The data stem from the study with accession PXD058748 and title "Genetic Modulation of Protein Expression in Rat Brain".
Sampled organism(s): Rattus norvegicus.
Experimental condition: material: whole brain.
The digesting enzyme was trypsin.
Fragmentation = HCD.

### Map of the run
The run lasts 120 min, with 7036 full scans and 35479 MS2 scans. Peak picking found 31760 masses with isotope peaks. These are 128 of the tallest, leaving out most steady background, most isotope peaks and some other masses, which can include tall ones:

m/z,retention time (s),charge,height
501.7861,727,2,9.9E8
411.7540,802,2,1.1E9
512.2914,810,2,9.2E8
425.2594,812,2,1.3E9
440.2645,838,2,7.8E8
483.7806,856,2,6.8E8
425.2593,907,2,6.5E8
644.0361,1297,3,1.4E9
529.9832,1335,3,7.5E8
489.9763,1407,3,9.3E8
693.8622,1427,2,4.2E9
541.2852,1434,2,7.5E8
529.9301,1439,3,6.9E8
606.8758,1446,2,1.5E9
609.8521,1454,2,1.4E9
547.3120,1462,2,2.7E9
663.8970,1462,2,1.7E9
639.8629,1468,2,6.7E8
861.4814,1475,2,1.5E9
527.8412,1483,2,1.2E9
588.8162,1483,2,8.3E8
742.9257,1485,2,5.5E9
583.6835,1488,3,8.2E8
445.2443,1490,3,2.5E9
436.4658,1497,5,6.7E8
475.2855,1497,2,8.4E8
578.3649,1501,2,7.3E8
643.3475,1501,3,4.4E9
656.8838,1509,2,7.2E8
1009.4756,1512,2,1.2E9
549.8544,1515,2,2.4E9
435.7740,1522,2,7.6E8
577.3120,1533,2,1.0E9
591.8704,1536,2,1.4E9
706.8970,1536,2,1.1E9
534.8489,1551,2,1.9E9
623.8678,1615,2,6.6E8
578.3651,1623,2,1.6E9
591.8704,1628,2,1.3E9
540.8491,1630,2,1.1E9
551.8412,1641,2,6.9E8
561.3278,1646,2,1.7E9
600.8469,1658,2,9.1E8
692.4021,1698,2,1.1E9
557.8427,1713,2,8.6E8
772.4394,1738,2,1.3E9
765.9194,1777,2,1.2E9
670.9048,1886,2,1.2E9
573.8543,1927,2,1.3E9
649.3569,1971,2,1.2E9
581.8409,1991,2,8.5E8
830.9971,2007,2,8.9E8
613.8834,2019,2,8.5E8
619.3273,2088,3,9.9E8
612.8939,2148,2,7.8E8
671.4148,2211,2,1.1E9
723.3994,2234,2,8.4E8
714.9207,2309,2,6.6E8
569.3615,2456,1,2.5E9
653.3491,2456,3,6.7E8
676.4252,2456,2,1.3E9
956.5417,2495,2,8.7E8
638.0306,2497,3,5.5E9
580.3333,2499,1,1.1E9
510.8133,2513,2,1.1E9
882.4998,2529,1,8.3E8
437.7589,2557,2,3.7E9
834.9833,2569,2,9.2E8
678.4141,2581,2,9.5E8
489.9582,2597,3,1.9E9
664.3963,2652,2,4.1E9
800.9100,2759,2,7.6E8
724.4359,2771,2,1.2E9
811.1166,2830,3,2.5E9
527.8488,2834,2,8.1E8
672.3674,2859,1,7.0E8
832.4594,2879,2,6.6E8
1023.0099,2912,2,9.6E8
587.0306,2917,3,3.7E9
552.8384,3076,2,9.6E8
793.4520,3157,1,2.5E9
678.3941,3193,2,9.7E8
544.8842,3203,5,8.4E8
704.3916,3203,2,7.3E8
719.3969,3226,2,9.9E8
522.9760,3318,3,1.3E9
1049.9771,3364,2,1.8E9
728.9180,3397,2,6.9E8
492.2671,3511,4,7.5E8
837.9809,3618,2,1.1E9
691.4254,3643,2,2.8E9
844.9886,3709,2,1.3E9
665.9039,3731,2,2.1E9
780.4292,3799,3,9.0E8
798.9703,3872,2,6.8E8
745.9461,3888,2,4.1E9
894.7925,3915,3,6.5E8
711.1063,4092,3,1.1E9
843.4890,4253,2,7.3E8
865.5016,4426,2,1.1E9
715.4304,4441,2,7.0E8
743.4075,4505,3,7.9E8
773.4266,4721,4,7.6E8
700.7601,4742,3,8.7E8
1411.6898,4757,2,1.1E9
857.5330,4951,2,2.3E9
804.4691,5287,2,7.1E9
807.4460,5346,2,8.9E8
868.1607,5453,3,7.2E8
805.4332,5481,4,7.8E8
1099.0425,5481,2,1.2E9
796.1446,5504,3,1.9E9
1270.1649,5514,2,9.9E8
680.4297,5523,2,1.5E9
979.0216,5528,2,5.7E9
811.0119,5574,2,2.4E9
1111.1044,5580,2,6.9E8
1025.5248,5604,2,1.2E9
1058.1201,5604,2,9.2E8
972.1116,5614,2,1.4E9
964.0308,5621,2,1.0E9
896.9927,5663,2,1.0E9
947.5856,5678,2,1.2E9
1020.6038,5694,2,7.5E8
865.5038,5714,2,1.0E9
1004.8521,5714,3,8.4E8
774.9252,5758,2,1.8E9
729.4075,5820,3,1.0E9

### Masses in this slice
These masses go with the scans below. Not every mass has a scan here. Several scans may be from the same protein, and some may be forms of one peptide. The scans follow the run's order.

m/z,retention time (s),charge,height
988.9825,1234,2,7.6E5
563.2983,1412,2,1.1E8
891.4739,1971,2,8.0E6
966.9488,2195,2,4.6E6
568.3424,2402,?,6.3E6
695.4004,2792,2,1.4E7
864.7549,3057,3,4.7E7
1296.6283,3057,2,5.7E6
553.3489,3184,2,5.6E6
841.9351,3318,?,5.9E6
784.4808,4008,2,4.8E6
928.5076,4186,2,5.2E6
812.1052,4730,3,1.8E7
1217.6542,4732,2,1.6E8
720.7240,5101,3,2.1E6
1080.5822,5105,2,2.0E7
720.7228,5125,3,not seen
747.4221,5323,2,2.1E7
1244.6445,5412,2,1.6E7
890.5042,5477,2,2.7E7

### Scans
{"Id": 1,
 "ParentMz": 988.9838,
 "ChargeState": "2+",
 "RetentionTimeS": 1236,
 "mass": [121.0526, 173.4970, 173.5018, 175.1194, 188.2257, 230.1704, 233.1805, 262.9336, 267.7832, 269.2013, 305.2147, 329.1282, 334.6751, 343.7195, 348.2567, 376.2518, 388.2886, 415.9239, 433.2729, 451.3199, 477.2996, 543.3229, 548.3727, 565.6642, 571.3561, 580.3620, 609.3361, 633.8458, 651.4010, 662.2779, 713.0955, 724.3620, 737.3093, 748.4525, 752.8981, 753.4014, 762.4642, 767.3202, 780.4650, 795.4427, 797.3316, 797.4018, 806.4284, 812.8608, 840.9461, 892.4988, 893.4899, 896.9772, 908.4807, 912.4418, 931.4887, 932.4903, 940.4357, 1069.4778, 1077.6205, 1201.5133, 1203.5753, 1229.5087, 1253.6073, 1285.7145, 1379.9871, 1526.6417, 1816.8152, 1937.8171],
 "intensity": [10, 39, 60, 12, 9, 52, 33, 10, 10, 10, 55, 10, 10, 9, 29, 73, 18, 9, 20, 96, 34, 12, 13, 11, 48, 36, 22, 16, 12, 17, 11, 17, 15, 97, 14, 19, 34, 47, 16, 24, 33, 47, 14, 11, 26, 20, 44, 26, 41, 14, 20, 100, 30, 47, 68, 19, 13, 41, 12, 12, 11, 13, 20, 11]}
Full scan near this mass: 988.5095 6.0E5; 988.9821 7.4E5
Best hit: (+304.21)-ATC(+57.02)SSEEC(+57.02)PAEK(+304.21) (secure)
From: Low-density lipoprotein receptor-related protein 8 (Lrp8, A6JYS8)
Identified fragments:
| m/z | ion |
|---|---|
| 305.2147 | cleaved tag |
| 329.1282 | int. C(+57.02)PA |
| 348.2567 | a1 |
| 376.2518 | b1 |
| 451.3199 | y1 |
| 477.2996 | b2 |
| 580.3620 | y2 |
| 609.3361 | a3 |
| 651.4010 | y3 |
| 724.3620 | b4 |
| 748.4525 | y4 |
| 908.4807 | y5 |
| 912.4418 | a6 |
| 940.4357 | b6 |
| 1069.4778 | b7 |
| 1201.5133 | a8 |
| 1229.5087 | b8 |
| 1253.6073 | y8 |
| 1526.6417 | b11 |

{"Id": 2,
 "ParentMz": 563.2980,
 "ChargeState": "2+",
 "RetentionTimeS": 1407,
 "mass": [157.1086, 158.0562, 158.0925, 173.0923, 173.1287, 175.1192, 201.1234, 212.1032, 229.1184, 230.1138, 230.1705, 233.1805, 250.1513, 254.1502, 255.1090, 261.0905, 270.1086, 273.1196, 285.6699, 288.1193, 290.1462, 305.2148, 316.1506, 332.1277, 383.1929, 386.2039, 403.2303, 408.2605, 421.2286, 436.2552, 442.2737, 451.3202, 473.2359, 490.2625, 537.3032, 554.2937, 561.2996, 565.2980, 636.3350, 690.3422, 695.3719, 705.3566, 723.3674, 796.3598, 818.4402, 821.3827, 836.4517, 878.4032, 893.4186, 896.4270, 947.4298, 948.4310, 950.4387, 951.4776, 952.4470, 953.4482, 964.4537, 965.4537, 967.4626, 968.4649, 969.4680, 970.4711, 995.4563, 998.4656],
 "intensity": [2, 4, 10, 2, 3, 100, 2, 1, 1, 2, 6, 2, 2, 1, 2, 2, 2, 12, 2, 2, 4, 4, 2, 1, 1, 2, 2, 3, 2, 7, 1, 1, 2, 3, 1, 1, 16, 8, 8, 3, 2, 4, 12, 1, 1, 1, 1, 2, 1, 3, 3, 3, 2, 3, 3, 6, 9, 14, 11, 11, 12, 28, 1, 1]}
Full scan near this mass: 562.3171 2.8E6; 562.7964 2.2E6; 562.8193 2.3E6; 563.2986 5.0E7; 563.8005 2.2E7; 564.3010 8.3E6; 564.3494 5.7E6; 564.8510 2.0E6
Best hit: (+304.21)-MEASIDR (secure)
From: Guanine nucleotide-binding protein subunit gamma (Gng2, A6KKL4)
Identified fragments:
| m/z | ion |
|---|---|
| 157.1086 | y1-H2O |
| 158.0925 | y1-NH3 |
| 173.1287 | int. SI-CO |
| 175.1192 | y1 |
| 201.1234 | int. SI |
| 229.1184 | int. ID |
| 270.1086 | int. EAS-H2O |
| 273.1196 | y2-NH3 |
| 288.1193 | int. EAS |
| 290.1462 | y2 |
| 305.2148 | cleaved tag |
| 316.1506 | int. SID |
| 386.2039 | y3-NH3 |
| 403.2303 | y3 |
| 408.2605 | a1 |
| 436.2552 | b1 |
| 473.2359 | y4-NH3 |
| 490.2625 | y4 |
| 537.3032 | a2 |
| 554.2937 | parent-H2O 2+ |
| 561.2996 | y5 |
| 565.2980 | b2 |
| 636.3350 | b3 |
| 690.3422 | y6 |
| 695.3719 | a4 |
| 705.3566 | b4-H2O |
| 723.3674 | b4 |
| 818.4402 | b5-H2O |
| 836.4517 | b5 |
| 951.4776 | b6 |

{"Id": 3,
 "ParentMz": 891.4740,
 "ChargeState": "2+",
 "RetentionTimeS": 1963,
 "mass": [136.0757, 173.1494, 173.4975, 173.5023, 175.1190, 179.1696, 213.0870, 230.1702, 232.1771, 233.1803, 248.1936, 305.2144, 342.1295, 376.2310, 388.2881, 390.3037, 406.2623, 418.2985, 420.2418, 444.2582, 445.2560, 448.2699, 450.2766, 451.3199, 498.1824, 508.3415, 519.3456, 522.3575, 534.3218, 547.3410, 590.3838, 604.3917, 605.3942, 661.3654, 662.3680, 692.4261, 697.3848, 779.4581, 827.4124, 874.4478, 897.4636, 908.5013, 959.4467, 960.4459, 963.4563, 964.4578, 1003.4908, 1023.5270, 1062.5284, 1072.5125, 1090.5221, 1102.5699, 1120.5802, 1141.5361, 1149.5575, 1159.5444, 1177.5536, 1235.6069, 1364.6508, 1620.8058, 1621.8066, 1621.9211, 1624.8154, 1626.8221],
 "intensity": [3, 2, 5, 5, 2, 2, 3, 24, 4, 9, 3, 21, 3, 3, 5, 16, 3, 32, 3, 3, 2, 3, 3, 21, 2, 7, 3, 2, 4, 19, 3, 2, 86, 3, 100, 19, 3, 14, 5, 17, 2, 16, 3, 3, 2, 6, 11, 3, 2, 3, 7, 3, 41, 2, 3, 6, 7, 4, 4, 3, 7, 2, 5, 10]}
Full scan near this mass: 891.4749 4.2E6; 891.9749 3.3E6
Best hit: (+304.21)-LEDPDESSPGK(+304.21) (secure)
From: Raftlin family member 2 (Rftn2, A0ABK0LKZ9)
Identified fragments:
| m/z | ion |
|---|---|
| 213.0870 | int. DP |
| 305.2144 | cleaved tag |
| 342.1295 | int. EDP |
| 390.3037 | a1 |
| 418.2985 | b1 |
| 451.3199 | y1 |
| 508.3415 | y2 |
| 519.3456 | a2 |
| 547.3410 | b2 |
| 605.3942 | y3 |
| 662.3680 | b3 |
| 692.4261 | y4 |
| 779.4581 | y5 |
| 874.4478 | b5 |
| 908.5013 | y6 |
| 1003.4908 | b6 |
| 1023.5270 | y7 |
| 1062.5284 | a7 |
| 1072.5125 | b7-H2O |
| 1090.5221 | b7 |
| 1102.5699 | y8-H2O |
| 1120.5802 | y8 |
| 1149.5575 | a8 |
| 1159.5444 | b8-H2O |
| 1177.5536 | b8 |
| 1235.6069 | y9 |
| 1364.6508 | y10 |

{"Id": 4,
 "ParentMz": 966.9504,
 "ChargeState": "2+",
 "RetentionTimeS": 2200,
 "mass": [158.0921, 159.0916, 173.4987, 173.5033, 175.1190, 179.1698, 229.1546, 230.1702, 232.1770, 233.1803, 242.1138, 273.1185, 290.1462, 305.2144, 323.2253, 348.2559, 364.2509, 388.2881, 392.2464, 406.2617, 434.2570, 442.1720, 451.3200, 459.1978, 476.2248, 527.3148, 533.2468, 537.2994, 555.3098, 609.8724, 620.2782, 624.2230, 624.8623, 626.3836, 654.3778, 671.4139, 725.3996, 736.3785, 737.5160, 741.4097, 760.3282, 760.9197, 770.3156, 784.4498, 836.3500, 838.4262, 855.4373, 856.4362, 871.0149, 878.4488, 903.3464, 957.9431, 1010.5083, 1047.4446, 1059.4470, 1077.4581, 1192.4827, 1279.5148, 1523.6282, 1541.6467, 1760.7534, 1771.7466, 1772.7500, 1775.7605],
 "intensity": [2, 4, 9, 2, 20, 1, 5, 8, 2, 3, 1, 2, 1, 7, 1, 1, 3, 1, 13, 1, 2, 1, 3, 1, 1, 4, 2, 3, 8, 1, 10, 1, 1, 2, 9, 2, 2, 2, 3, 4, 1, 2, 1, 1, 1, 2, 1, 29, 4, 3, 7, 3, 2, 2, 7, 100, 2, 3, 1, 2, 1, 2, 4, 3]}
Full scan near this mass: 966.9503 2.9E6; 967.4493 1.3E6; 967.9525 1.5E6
Best hit: (+304.21)-SYVSDPGSSESGWDR (secure)
From: Complex I assembly factor TIMMDC1, mitochondrial (Timmdc1, Q6AY94)
Identified fragments:
| m/z | ion |
|---|---|
| 158.0921 | y1-NH3 |
| 159.0916 | Imm-W |
| 175.1190 | y1 |
| 242.1138 | int. PGS |
| 273.1185 | y2-NH3 |
| 290.1462 | y2 |
| 305.2144 | cleaved tag |
| 364.2509 | a1 |
| 392.2464 | b1 |
| 459.1978 | y3-NH3 |
| 476.2248 | y3 |
| 527.3148 | a2 |
| 533.2468 | y4 |
| 537.2994 | b2-H2O |
| 555.3098 | b2 |
| 620.2782 | y5 |
| 626.3836 | a3 |
| 654.3778 | b3 |
| 741.4097 | b4 |
| 836.3500 | y7 |
| 838.4262 | b5-H2O |
| 856.4362 | b5 |
| 957.9431 | parent-H2O 2+ |
| 1010.5083 | b7 |
| 1059.4470 | y10-H2O |
| 1077.4581 | y10 |
| 1192.4827 | y11 |
| 1279.5148 | y12 |
| 1523.6282 | y14-H2O |
| 1541.6467 | y14 |

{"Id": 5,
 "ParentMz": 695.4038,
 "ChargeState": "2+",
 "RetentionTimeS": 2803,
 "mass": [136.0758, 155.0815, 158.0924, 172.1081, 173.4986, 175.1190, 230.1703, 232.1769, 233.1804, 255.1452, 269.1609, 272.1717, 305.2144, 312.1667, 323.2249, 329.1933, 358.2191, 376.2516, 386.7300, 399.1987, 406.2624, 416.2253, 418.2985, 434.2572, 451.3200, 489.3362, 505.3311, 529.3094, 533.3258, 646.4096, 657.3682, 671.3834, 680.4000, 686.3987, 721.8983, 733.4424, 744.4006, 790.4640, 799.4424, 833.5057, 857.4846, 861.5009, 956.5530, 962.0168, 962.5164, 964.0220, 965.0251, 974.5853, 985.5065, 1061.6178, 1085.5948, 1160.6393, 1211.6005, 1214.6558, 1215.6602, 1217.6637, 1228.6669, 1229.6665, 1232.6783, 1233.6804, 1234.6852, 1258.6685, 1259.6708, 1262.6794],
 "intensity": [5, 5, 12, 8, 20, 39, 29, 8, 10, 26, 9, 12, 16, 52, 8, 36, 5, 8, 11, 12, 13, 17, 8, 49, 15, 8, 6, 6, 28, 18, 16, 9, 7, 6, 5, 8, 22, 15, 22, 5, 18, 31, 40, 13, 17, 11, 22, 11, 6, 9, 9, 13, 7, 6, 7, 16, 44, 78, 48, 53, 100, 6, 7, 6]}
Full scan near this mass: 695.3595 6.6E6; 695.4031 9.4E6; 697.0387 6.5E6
Best hit: (+304.21)-EVLSGALSPGR (secure)
From: Metabolism of cobalamin associated A (Mmaa, A0ABK0LT57)
Identified fragments:
| m/z | ion |
|---|---|
| 158.0924 | y1-NH3 |
| 175.1190 | y1 |
| 305.2144 | cleaved tag |
| 312.1667 | y3-NH3 |
| 329.1933 | y3 |
| 399.1987 | y4-NH3 |
| 406.2624 | a1 |
| 416.2253 | y4 |
| 434.2572 | b1 |
| 505.3311 | a2 |
| 529.3094 | y5 |
| 533.3258 | b2 |
| 646.4096 | b3 |
| 657.3682 | y7 |
| 686.3987 | parent-H2O 2+ |
| 733.4424 | b4 |
| 744.4006 | y8 |
| 790.4640 | b5 |
| 833.5057 | a6 |
| 857.4846 | y9 |
| 861.5009 | b6 |
| 956.5530 | y10 |
| 974.5853 | b7 |
| 1061.6178 | b8 |

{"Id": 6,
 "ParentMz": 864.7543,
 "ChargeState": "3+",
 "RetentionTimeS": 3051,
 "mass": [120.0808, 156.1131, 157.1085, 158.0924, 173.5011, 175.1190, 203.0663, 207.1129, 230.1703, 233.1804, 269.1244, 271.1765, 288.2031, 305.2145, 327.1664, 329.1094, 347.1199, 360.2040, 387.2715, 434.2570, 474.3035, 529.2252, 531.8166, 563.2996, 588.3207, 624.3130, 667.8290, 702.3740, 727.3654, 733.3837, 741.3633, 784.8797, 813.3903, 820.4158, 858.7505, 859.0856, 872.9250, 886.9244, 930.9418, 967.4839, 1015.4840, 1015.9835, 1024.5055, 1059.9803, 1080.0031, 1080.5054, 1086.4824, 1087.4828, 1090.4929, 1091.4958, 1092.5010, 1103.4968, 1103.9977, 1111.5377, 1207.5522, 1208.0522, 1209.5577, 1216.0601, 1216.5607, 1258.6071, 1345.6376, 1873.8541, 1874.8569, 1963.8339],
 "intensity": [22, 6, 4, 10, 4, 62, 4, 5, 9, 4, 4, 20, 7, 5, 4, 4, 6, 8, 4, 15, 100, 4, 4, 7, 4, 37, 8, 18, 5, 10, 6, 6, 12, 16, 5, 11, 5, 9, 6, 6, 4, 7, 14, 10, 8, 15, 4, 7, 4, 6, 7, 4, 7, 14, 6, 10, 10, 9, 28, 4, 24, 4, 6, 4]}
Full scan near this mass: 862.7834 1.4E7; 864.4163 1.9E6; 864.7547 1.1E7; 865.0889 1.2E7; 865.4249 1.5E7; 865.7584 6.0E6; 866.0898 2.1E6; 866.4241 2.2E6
Best hit: (+304.21)-EERPTQSDSFSGFSGSDSVLR (secure)
From: Raftlin family member 2 (Rftn2, A0ABK0LKZ9)
Identified fragments:
| m/z | ion |
|---|---|
| 120.0808 | Imm-F |
| 157.1085 | y1-H2O |
| 158.0924 | y1-NH3 |
| 175.1190 | y1 |
| 203.0663 | int. SD |
| 271.1765 | y2-NH3 |
| 288.2031 | y2 |
| 305.2145 | cleaved tag |
| 327.1664 | int. PTQ |
| 347.1199 | int. SGSD |
| 360.2040 | b3 2+ |
| 387.2715 | y3 |
| 434.2570 | b1 |
| 474.3035 | y4 |
| 529.2252 | int. PTQSD |
| 563.2996 | b2 |
| 624.3130 | b8 2+ |
| 667.8290 | b9 2+ |
| 702.3740 | b3-NH3 |
| 733.3837 | y7 |
| 741.3633 | b10 2+ |
| 784.8797 | b11 2+ |
| 813.3903 | b12 2+ |
| 820.4158 | y8 |
| 858.7505 | parent-H2O 3+ |
| 859.0856 | parent-NH3 3+ |
| 886.9244 | b13 2+ |
| 967.4839 | y9 |
| 1015.4840 | y19 2+ |
| 1015.9835 | y19 2+ isotope |
| 1024.5055 | y10 |
| 1059.9803 | b17 2+ |
| 1080.0031 | y20 2+ |
| 1080.5054 | y20 2+ isotope |
| 1103.4968 | b18 2+ |
| 1103.9977 | b18 2+ isotope |
| 1111.5377 | y11 |
| 1258.6071 | y12 |
| 1345.6376 | y13 |
| 1873.8541 | y18 |
| 1874.8569 | y18 isotope |

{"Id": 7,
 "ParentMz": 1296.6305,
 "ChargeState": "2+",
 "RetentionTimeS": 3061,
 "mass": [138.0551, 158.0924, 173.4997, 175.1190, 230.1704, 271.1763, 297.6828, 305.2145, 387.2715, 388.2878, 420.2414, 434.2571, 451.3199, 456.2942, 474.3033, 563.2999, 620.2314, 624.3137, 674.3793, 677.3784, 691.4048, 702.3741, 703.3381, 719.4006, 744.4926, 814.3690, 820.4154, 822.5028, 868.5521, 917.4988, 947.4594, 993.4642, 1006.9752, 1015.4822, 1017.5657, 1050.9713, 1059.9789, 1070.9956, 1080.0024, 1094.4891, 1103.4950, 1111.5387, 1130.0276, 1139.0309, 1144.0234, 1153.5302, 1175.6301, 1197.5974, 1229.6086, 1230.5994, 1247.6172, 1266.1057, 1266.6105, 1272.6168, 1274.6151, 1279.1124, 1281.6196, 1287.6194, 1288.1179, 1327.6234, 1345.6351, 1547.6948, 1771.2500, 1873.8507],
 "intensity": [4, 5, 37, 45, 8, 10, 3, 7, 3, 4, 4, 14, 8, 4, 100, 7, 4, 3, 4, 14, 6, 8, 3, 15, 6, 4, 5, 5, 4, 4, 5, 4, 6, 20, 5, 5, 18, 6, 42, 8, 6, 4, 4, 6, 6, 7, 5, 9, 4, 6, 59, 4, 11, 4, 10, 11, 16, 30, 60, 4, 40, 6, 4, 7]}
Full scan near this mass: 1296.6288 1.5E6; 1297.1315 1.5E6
Same neutral mass as scan 6, at another charge and at about the same time. The peaks in common include scan 6's y3, y4, y8, y11, y13, y18, y19 2+ and y20 2+.
Best hit: (+304.21)-EERPTQSDSFSGFSGSDSVLR (secure)
From: Raftlin family member 2 (Rftn2, A0ABK0LKZ9)
Identified fragments:
| m/z | ion |
|---|---|
| 158.0924 | y1-NH3 |
| 175.1190 | y1 |
| 271.1763 | y2-NH3 |
| 305.2145 | cleaved tag |
| 387.2715 | y3 |
| 434.2571 | b1 |
| 456.2942 | y4-H2O |
| 474.3033 | y4 |
| 563.2999 | b2 |
| 691.4048 | a3 |
| 702.3741 | b3-NH3 |
| 719.4006 | b3 |
| 820.4154 | y8 |
| 917.4988 | b5 |
| 993.4642 | b16-H2O 2+ |
| 1006.9752 | y19-NH3 2+ |
| 1015.4822 | y19 2+ |
| 1050.9713 | b17-H2O 2+ |
| 1059.9789 | b17 2+ |
| 1070.9956 | y20-H2O 2+ |
| 1080.0024 | y20 2+ |
| 1094.4891 | b18-H2O 2+ |
| 1103.4950 | b18 2+ |
| 1111.5387 | y11 |
| 1144.0234 | b19-H2O 2+ |
| 1229.6086 | b8-H2O |
| 1230.5994 | b8-NH3 |
| 1247.6172 | b8 |
| 1287.6194 | parent-H2O 2+ |
| 1288.1179 | parent-NH3 2+ |
| 1327.6234 | y13-H2O |
| 1345.6351 | y13 |
| 1547.6948 | y15 |
| 1873.8507 | y18 |

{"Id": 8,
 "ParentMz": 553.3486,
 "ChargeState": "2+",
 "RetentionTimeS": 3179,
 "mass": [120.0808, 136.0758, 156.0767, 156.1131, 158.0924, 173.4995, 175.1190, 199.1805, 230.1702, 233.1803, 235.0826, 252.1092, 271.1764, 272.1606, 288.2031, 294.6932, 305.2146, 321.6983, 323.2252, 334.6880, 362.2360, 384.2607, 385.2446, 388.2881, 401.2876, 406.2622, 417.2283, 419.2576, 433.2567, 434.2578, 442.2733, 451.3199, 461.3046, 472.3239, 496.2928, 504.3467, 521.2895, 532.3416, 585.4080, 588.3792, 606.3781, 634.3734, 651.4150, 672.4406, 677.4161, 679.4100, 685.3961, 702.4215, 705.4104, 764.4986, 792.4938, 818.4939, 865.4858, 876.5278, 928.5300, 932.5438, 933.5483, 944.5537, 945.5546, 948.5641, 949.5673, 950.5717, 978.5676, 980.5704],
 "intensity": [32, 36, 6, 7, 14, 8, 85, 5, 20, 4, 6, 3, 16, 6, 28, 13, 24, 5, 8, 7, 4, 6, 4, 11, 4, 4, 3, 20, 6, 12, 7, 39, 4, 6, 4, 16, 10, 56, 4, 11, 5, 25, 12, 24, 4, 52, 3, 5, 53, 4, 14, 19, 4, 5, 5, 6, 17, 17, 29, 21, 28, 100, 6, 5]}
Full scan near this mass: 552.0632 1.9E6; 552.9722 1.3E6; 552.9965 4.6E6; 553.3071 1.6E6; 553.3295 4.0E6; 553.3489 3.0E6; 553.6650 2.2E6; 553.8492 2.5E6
Best hit: (+304.21)-ESLALLR (uncertain); or (+304.21)-ESLAILR (uncertain)
From: Guanine nucleotide exchange factor DBS (Mcf2l, Q63406)
Identified fragments, assuming the first:
| m/z | ion |
|---|---|
| 158.0924 | y1-NH3 |
| 175.1190 | y1 |
| 271.1764 | y2-NH3 |
| 272.1606 | int. SLA |
| 288.2031 | y2 |
| 305.2146 | cleaved tag |
| 384.2607 | y3-NH3 |
| 385.2446 | int. SLAL |
| 401.2876 | y3 |
| 406.2622 | a1 |
| 434.2578 | b1 |
| 472.3239 | y4 |
| 521.2895 | b2 |
| 585.4080 | y5 |
| 606.3781 | a3 |
| 634.3734 | b3 |
| 672.4406 | y6 |
| 677.4161 | a4 |
| 705.4104 | b4 |
| 818.4939 | b5 |

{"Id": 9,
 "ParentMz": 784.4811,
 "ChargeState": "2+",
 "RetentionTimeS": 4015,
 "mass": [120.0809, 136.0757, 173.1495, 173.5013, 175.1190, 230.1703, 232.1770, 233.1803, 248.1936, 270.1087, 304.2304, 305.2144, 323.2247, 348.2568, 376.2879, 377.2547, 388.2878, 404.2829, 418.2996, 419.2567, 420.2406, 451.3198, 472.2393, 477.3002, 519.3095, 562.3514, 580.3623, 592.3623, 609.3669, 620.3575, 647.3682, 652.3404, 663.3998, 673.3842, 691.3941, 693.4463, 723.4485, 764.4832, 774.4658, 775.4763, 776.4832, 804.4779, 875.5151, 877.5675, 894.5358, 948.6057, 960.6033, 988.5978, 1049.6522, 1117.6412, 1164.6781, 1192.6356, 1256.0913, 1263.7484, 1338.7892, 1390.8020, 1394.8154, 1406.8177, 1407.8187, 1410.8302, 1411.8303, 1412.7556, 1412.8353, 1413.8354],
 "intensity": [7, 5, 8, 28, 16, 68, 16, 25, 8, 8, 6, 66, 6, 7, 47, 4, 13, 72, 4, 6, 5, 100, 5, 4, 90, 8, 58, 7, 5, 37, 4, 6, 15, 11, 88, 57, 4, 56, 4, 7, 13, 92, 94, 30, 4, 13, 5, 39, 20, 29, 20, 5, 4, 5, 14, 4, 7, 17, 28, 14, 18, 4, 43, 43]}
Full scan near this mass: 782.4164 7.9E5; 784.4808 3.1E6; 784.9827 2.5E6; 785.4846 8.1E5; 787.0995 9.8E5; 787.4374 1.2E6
Best hit: (+304.21)-VDTALALEK(+304.21) (secure)
From: SH2 domain-containing adapter protein D (Shd, A0A8I6ACG0)
Identified fragments:
| m/z | ion |
|---|---|
| 305.2144 | cleaved tag |
| 376.2879 | a1 |
| 404.2829 | b1 |
| 451.3198 | y1 |
| 519.3095 | b2 |
| 562.3514 | y2-H2O |
| 580.3623 | y2 |
| 592.3623 | a3 |
| 620.3575 | b3 |
| 663.3998 | a4 |
| 673.3842 | b4-H2O |
| 691.3941 | b4 |
| 693.4463 | y3 |
| 764.4832 | y4 |
| 775.4763 | parent-H2O 2+ |
| 776.4832 | a5 |
| 804.4779 | b5 |
| 875.5151 | b6 |
| 877.5675 | y5 |
| 948.6057 | y6 |
| 960.6033 | a7 |
| 988.5978 | b7 |
| 1049.6522 | y7 |
| 1117.6412 | b8 |
| 1164.6781 | y8 |

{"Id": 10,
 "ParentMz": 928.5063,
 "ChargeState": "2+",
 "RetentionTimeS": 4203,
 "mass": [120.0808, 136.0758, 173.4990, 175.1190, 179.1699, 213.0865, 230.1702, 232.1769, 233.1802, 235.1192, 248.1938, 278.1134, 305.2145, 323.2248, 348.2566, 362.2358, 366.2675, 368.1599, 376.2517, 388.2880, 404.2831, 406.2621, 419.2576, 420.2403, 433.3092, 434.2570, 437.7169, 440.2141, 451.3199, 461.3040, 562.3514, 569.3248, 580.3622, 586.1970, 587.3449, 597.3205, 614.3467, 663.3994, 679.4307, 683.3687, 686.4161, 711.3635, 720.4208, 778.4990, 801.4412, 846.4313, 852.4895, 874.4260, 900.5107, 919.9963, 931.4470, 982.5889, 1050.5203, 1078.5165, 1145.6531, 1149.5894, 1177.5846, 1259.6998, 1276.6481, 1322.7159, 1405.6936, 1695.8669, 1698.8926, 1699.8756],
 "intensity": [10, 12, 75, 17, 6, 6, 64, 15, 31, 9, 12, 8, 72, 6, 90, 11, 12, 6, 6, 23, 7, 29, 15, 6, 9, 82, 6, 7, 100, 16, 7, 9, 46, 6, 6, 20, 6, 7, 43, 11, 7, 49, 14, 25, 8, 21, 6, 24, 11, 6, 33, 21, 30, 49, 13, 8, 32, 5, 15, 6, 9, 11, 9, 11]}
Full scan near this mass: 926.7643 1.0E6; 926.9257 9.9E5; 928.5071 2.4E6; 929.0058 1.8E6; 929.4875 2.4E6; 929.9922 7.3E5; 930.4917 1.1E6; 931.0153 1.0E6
Best hit: (+304.21)-EYNYGFVVEK(+304.21) (secure)
From: Multivesicular body subunit 12A (Mvb12a, Q6P777)
Identified fragments:
| m/z | ion |
|---|---|
| 120.0808 | Imm-F |
| 136.0758 | Imm-Y |
| 278.1134 | int. YN |
| 305.2145 | cleaved tag |
| 368.1599 | int. YGF |
| 406.2621 | a1 |
| 433.3092 | y1-H2O |
| 434.2570 | b1 |
| 451.3199 | y1 |
| 562.3514 | y2-H2O |
| 569.3248 | a2 |
| 580.3622 | y2 |
| 597.3205 | b2 |
| 679.4307 | y3 |
| 683.3687 | a3 |
| 711.3635 | b3 |
| 778.4990 | y4 |
| 846.4313 | a4 |
| 874.4260 | b4 |
| 919.9963 | parent-NH3 2+ |
| 931.4470 | b5 |
| 982.5889 | y6 |
| 1050.5203 | a6 |
| 1078.5165 | b6 |
| 1145.6531 | y7 |
| 1149.5894 | a7 |
| 1177.5846 | b7 |
| 1259.6998 | y8 |
| 1276.6481 | b8 |
| 1405.6936 | b9 |

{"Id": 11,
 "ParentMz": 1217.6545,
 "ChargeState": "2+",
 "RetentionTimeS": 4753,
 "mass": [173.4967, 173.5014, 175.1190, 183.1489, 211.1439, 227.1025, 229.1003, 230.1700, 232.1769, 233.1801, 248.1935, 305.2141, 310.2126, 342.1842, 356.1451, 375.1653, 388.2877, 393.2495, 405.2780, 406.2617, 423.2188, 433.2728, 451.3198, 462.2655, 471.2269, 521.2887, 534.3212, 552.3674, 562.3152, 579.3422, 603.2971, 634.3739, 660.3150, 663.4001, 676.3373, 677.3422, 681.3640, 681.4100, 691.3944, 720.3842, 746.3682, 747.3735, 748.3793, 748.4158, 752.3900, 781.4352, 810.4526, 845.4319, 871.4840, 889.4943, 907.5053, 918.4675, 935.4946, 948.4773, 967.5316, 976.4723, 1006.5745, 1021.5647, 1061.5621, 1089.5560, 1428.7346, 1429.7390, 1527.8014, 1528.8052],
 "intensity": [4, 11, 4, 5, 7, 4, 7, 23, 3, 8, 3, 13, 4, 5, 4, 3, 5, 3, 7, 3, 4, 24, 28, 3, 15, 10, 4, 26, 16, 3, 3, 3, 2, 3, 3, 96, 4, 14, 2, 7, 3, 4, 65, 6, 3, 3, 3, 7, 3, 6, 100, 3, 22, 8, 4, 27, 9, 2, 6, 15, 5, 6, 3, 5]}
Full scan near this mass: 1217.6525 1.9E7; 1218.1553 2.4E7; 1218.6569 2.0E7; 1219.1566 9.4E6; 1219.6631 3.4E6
Best hit: (+304.21)-QEDAPMIEPLVPEETK(+304.21) (secure)
From: Erythrocyte membrane protein band 4.1-like 3 (Epb41l3, A6KF70)
Identified fragments:
| m/z | ion |
|---|---|
| 183.1489 | int. PL-CO |
| 211.1439 | int. PL |
| 227.1025 | int. EP |
| 229.1003 | int. PM |
| 305.2141 | cleaved tag |
| 310.2126 | int. PLV |
| 342.1842 | int. PMI |
| 356.1451 | int. PEE |
| 405.2780 | a1 |
| 433.2728 | b1 |
| 451.3198 | y1 |
| 471.2269 | int. PMIE |
| 534.3212 | a2 |
| 552.3674 | y2 |
| 562.3152 | b2 |
| 660.3150 | b3-NH3 |
| 663.4001 | y3-H2O |
| 677.3422 | b3 |
| 681.3640 | int. PMIEPL |
| 681.4100 | y3 |
| 720.3842 | a4 |
| 748.3793 | b4 |
| 810.4526 | y4 |
| 845.4319 | b5 |
| 889.4943 | y5-H2O |
| 907.5053 | y5 |
| 948.4773 | a6 |
| 976.4723 | b6 |
| 1006.5745 | y6 |
| 1061.5621 | a7 |
| 1089.5560 | b7 |
| 1428.7346 | b10 |
| 1429.7390 | b10 isotope |
| 1527.8014 | b11 |

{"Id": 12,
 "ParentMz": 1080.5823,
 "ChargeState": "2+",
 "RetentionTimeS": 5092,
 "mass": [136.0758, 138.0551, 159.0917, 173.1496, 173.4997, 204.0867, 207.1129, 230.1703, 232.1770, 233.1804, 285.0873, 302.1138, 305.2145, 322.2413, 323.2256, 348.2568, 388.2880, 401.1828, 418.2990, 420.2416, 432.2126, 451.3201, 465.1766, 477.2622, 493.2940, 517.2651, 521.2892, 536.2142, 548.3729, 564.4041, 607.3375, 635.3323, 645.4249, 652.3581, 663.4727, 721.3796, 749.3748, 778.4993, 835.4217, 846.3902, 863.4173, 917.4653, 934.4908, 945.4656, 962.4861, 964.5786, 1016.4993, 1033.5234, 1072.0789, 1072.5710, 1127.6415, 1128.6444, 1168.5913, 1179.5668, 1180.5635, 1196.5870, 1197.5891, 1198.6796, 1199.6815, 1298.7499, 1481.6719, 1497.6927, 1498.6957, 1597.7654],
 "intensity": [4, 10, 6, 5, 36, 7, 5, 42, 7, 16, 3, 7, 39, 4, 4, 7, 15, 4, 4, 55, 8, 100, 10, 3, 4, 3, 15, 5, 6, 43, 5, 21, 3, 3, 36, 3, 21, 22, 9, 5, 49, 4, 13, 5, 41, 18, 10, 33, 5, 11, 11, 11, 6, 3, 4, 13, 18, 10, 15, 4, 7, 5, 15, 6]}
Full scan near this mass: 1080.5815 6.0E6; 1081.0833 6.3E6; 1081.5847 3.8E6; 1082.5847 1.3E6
Best hit: (+304.21)-DTNNNVAYWDVLK(+304.21) (secure)
From: WD repeat-containing protein 48 (Wdr48, A6I3Y0)
Identified fragments:
| m/z | ion |
|---|---|
| 136.0758 | Imm-Y |
| 159.0917 | Imm-W |
| 302.1138 | int. WD |
| 305.2145 | cleaved tag |
| 401.1828 | int. WDV |
| 420.2416 | b1 |
| 451.3201 | y1 |
| 465.1766 | int. YWD |
| 493.2940 | a2 |
| 521.2892 | b2 |
| 536.2142 | int. AYWD |
| 564.4041 | y2 |
| 607.3375 | a3 |
| 635.3323 | b3 |
| 663.4727 | y3 |
| 721.3796 | a4 |
| 749.3748 | b4 |
| 778.4993 | y4 |
| 835.4217 | a5 |
| 846.3902 | b5-NH3 |
| 863.4173 | b5 |
| 934.4908 | a6 |
| 945.4656 | b6-NH3 |
| 962.4861 | b6 |
| 964.5786 | y5 |
| 1016.4993 | b7-NH3 |
| 1033.5234 | b7 |
| 1072.0789 | parent-NH3 2+ |
| 1072.5710 | parent-NH3 2+ isotope |
| 1127.6415 | y6 |
| 1128.6444 | y6 isotope |
| 1168.5913 | a8 |
| 1179.5668 | b8-NH3 |
| 1180.5635 | b8-NH3 isotope |
| 1196.5870 | b8 |
| 1197.5891 | b8 isotope |
| 1198.6796 | y7 |
| 1199.6815 | y7 isotope |
| 1497.6927 | b10 |

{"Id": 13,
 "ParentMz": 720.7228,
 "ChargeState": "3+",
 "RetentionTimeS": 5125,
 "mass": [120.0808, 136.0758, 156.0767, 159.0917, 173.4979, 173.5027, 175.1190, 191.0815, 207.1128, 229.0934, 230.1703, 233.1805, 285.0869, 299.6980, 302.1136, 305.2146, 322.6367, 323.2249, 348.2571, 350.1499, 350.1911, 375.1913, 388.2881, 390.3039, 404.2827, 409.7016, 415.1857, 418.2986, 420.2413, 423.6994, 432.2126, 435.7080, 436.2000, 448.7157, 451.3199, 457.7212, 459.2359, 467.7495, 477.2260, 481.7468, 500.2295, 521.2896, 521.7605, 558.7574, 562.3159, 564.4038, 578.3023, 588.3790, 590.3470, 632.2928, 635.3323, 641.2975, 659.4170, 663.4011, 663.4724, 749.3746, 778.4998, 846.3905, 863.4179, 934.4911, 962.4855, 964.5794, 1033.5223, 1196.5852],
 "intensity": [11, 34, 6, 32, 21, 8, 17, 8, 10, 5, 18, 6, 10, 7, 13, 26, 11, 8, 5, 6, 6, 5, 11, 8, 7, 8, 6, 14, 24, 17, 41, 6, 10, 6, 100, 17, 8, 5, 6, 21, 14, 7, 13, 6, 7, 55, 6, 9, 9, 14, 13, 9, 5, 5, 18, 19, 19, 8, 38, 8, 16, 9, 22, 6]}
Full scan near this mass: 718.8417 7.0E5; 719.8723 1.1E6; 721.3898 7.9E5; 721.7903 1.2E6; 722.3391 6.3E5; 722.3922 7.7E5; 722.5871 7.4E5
Same neutral mass as scan 12, at another charge. Recurring here: that scan's b6, b7, b8, y1, y2, y3, y4 and y5.
Best hit: (+304.21)-DTNNNVAYWDVLK(+304.21) (secure)
From: WD repeat-containing protein 48 (Wdr48, A6I3Y0)
Identified fragments:
| m/z | ion |
|---|---|
| 136.0758 | Imm-Y |
| 159.0917 | Imm-W |
| 229.0934 | int. NN |
| 302.1136 | int. WD |
| 305.2146 | cleaved tag |
| 350.1499 | int. YW |
| 420.2413 | b1 |
| 451.3199 | y1 |
| 521.2896 | b2 |
| 564.4038 | y2 |
| 635.3323 | b3 |
| 663.4724 | y3 |
| 749.3746 | b4 |
| 778.4998 | y4 |
| 846.3905 | b5-NH3 |
| 863.4179 | b5 |
| 934.4911 | a6 |
| 962.4855 | b6 |
| 964.5794 | y5 |
| 1033.5223 | b7 |
| 1196.5852 | b8 |

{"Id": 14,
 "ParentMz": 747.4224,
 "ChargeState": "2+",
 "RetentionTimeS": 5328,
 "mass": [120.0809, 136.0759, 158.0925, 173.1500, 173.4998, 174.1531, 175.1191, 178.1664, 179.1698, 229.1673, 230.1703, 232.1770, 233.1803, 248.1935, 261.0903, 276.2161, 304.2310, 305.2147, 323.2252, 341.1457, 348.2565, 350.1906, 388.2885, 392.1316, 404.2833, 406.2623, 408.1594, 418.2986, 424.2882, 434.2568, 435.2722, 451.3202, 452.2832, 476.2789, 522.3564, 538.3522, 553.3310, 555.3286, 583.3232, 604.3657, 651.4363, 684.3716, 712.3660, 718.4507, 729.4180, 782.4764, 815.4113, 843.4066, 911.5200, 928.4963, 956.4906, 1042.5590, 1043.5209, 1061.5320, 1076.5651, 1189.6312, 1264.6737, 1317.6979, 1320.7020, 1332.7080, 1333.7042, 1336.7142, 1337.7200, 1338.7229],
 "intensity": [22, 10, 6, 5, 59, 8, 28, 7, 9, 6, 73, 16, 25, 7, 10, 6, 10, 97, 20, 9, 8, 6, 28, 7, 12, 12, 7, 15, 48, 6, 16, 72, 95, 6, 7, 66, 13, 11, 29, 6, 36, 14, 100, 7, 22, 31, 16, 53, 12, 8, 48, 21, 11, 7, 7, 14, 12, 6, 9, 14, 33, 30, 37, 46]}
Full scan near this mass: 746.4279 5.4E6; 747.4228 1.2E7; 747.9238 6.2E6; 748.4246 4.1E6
Best hit: (+304.21)-FMEMLSK(+304.21) (secure)
From: AP-1 complex subunit beta-1 (Ap1b1, P52303)
Identified fragments:
| m/z | ion |
|---|---|
| 120.0809 | Imm-F |
| 261.0903 | int. ME |
| 305.2147 | cleaved tag |
| 392.1316 | int. MEM |
| 424.2882 | a1 |
| 451.3202 | y1 |
| 452.2832 | b1 |
| 538.3522 | y2 |
| 555.3286 | a2 |
| 583.3232 | b2 |
| 651.4363 | y3 |
| 684.3716 | a3 |
| 712.3660 | b3 |
| 782.4764 | y4 |
| 815.4113 | a4 |
| 843.4066 | b4 |
| 911.5200 | y5 |
| 928.4963 | a5 |
| 956.4906 | b5 |
| 1042.5590 | y6 |
| 1043.5209 | b6 |

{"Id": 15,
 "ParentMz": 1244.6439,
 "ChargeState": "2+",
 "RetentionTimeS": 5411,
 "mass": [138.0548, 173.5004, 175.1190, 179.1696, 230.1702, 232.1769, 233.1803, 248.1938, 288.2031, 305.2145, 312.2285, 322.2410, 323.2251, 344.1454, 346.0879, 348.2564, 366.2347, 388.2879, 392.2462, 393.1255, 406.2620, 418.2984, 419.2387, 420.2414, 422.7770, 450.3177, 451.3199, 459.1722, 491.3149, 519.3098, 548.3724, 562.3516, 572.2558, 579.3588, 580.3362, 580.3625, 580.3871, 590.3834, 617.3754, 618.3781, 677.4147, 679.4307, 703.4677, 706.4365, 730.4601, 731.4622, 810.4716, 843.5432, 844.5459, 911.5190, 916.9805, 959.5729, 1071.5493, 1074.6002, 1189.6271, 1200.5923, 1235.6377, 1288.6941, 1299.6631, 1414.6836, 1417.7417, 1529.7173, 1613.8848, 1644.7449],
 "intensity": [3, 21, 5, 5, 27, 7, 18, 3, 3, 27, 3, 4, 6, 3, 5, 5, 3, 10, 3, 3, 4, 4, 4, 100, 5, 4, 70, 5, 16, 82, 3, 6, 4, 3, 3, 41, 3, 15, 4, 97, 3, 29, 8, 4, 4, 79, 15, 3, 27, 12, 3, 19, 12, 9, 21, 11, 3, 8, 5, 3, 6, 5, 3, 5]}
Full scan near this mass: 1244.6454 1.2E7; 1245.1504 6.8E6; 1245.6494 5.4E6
Best hit: (+304.21)-DVVLIDDDVEC(+57.02)TMVEK(+304.21) (secure)
From: Protein kinase C delta type (Prkcd, P09215)
Identified fragments:
| m/z | ion |
|---|---|
| 305.2145 | cleaved tag |
| 312.2285 | int. VVL |
| 344.1454 | int. IDD |
| 346.0879 | int. DDD |
| 392.2462 | a1 |
| 393.1255 | int. C(+57.02)TM |
| 420.2414 | b1 |
| 451.3199 | y1 |
| 459.1722 | int. IDDD |
| 491.3149 | a2 |
| 519.3098 | b2 |
| 562.3516 | y2-H2O |
| 580.3625 | y2 |
| 590.3834 | a3 |
| 618.3781 | b3 |
| 679.4307 | y3 |
| 703.4677 | a4 |
| 731.4622 | b4 |
| 810.4716 | y4 |
| 844.5459 | b5 |
| 911.5190 | y5 |
| 959.5729 | b6 |
| 1071.5493 | y6 |
| 1074.6002 | b7 |
| 1189.6271 | b8 |
| 1200.5923 | y7 |
| 1235.6377 | parent-H2O 2+ |
| 1288.6941 | b9 |
| 1299.6631 | y8 |
| 1414.6836 | y9 |
| 1417.7417 | b10 |
| 1529.7173 | y10 |
| 1644.7449 | y11 |

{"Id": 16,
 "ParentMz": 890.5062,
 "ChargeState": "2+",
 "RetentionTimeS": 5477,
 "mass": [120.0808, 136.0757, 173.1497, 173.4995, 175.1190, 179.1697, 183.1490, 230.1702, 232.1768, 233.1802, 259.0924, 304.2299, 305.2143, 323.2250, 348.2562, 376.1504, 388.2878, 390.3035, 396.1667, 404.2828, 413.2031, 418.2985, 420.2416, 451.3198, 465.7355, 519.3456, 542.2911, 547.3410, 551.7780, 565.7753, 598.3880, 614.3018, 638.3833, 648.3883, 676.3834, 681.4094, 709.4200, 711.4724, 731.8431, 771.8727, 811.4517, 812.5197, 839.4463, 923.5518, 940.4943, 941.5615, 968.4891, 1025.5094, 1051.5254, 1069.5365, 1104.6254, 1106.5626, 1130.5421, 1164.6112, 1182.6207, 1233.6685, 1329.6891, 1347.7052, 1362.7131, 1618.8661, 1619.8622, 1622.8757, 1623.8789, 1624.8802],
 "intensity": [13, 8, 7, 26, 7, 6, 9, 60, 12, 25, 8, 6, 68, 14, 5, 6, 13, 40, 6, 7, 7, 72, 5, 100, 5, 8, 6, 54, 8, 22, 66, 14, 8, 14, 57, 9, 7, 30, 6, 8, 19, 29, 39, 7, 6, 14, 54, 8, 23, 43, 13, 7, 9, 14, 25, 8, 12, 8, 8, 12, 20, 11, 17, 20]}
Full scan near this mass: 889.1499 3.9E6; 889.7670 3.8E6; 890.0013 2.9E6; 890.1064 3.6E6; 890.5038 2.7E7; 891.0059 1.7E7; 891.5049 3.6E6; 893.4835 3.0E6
Best hit: (+304.21)-LEEYETLFK(+304.21) (secure)
From: Disabled homolog 2-interacting protein (Dab2ip, Q6P730)
Identified fragments:
| m/z | ion |
|---|---|
| 120.0808 | Imm-F |
| 136.0757 | Imm-Y |
| 259.0924 | int. EE |
| 305.2143 | cleaved tag |
| 390.3035 | a1 |
| 418.2985 | b1 |
| 451.3198 | y1 |
| 519.3456 | a2 |
| 547.3410 | b2 |
| 598.3880 | y2 |
| 648.3883 | a3 |
| 676.3834 | b3 |
| 711.4724 | y3 |
| 811.4517 | a4 |
| 812.5197 | y4 |
| 839.4463 | b4 |
| 923.5518 | y5-H2O |
| 940.4943 | a5 |
| 941.5615 | y5 |
| 968.4891 | b5 |
| 1051.5254 | b6-H2O |
| 1069.5365 | b6 |
| 1104.6254 | y6 |
| 1164.6112 | b7-H2O |
| 1182.6207 | b7 |
| 1233.6685 | y7 |
| 1329.6891 | b8 |
| 1362.7131 | y8 |

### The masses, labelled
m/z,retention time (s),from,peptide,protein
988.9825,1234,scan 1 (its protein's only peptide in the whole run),(+304.21)-ATC(+57.02)SSEEC(+57.02)PAEK(+304.21),Lrp8 (rests on one peptide)
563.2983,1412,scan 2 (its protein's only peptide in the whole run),(+304.21)-MEASIDR,Gng2 (rests on one peptide)
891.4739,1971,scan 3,(+304.21)-LEDPDESSPGK(+304.21),Rftn2
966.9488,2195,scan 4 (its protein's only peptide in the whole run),(+304.21)-SYVSDPGSSESGWDR,Timmdc1 (rests on one peptide)
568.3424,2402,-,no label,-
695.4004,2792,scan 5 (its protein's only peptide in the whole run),(+304.21)-EVLSGALSPGR,Mmaa (rests on one peptide)
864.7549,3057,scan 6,(+304.21)-EERPTQSDSFSGFSGSDSVLR,Rftn2
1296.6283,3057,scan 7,(+304.21)-EERPTQSDSFSGFSGSDSVLR,Rftn2
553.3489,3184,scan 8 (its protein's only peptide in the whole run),(+304.21)-ESLALLR (I or L uncertain),Mcf2l (rests on one peptide)
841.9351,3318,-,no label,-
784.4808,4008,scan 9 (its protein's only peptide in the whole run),(+304.21)-VDTALALEK(+304.21),Shd (rests on one peptide)
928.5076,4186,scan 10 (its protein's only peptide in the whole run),(+304.21)-EYNYGFVVEK(+304.21),Mvb12a (rests on one peptide)
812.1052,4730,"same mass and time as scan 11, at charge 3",(+304.21)-QEDAPMIEPLVPEETK(+304.21),Epb41l3
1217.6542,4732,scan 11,(+304.21)-QEDAPMIEPLVPEETK(+304.21),Epb41l3
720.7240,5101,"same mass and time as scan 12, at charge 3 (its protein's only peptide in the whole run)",(+304.21)-DTNNNVAYWDVLK(+304.21),Wdr48 (rests on one peptide)
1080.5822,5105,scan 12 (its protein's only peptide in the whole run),(+304.21)-DTNNNVAYWDVLK(+304.21),Wdr48 (rests on one peptide)
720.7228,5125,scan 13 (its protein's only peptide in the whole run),(+304.21)-DTNNNVAYWDVLK(+304.21),Wdr48 (rests on one peptide)
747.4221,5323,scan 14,(+304.21)-FMEMLSK(+304.21),Ap1b1
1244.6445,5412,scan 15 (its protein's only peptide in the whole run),(+304.21)-DVVLIDDDVEC(+57.02)TMVEK(+304.21),Prkcd (rests on one peptide)
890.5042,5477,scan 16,(+304.21)-LEEYETLFK(+304.21),Dab2ip

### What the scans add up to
- Scans 3, 6 and 7: 2 peptides of Raftlin family member 2 (Rftn2, A0ABK0LKZ9). These scans cover residues 8-18 and 457-477 of its 506 residues.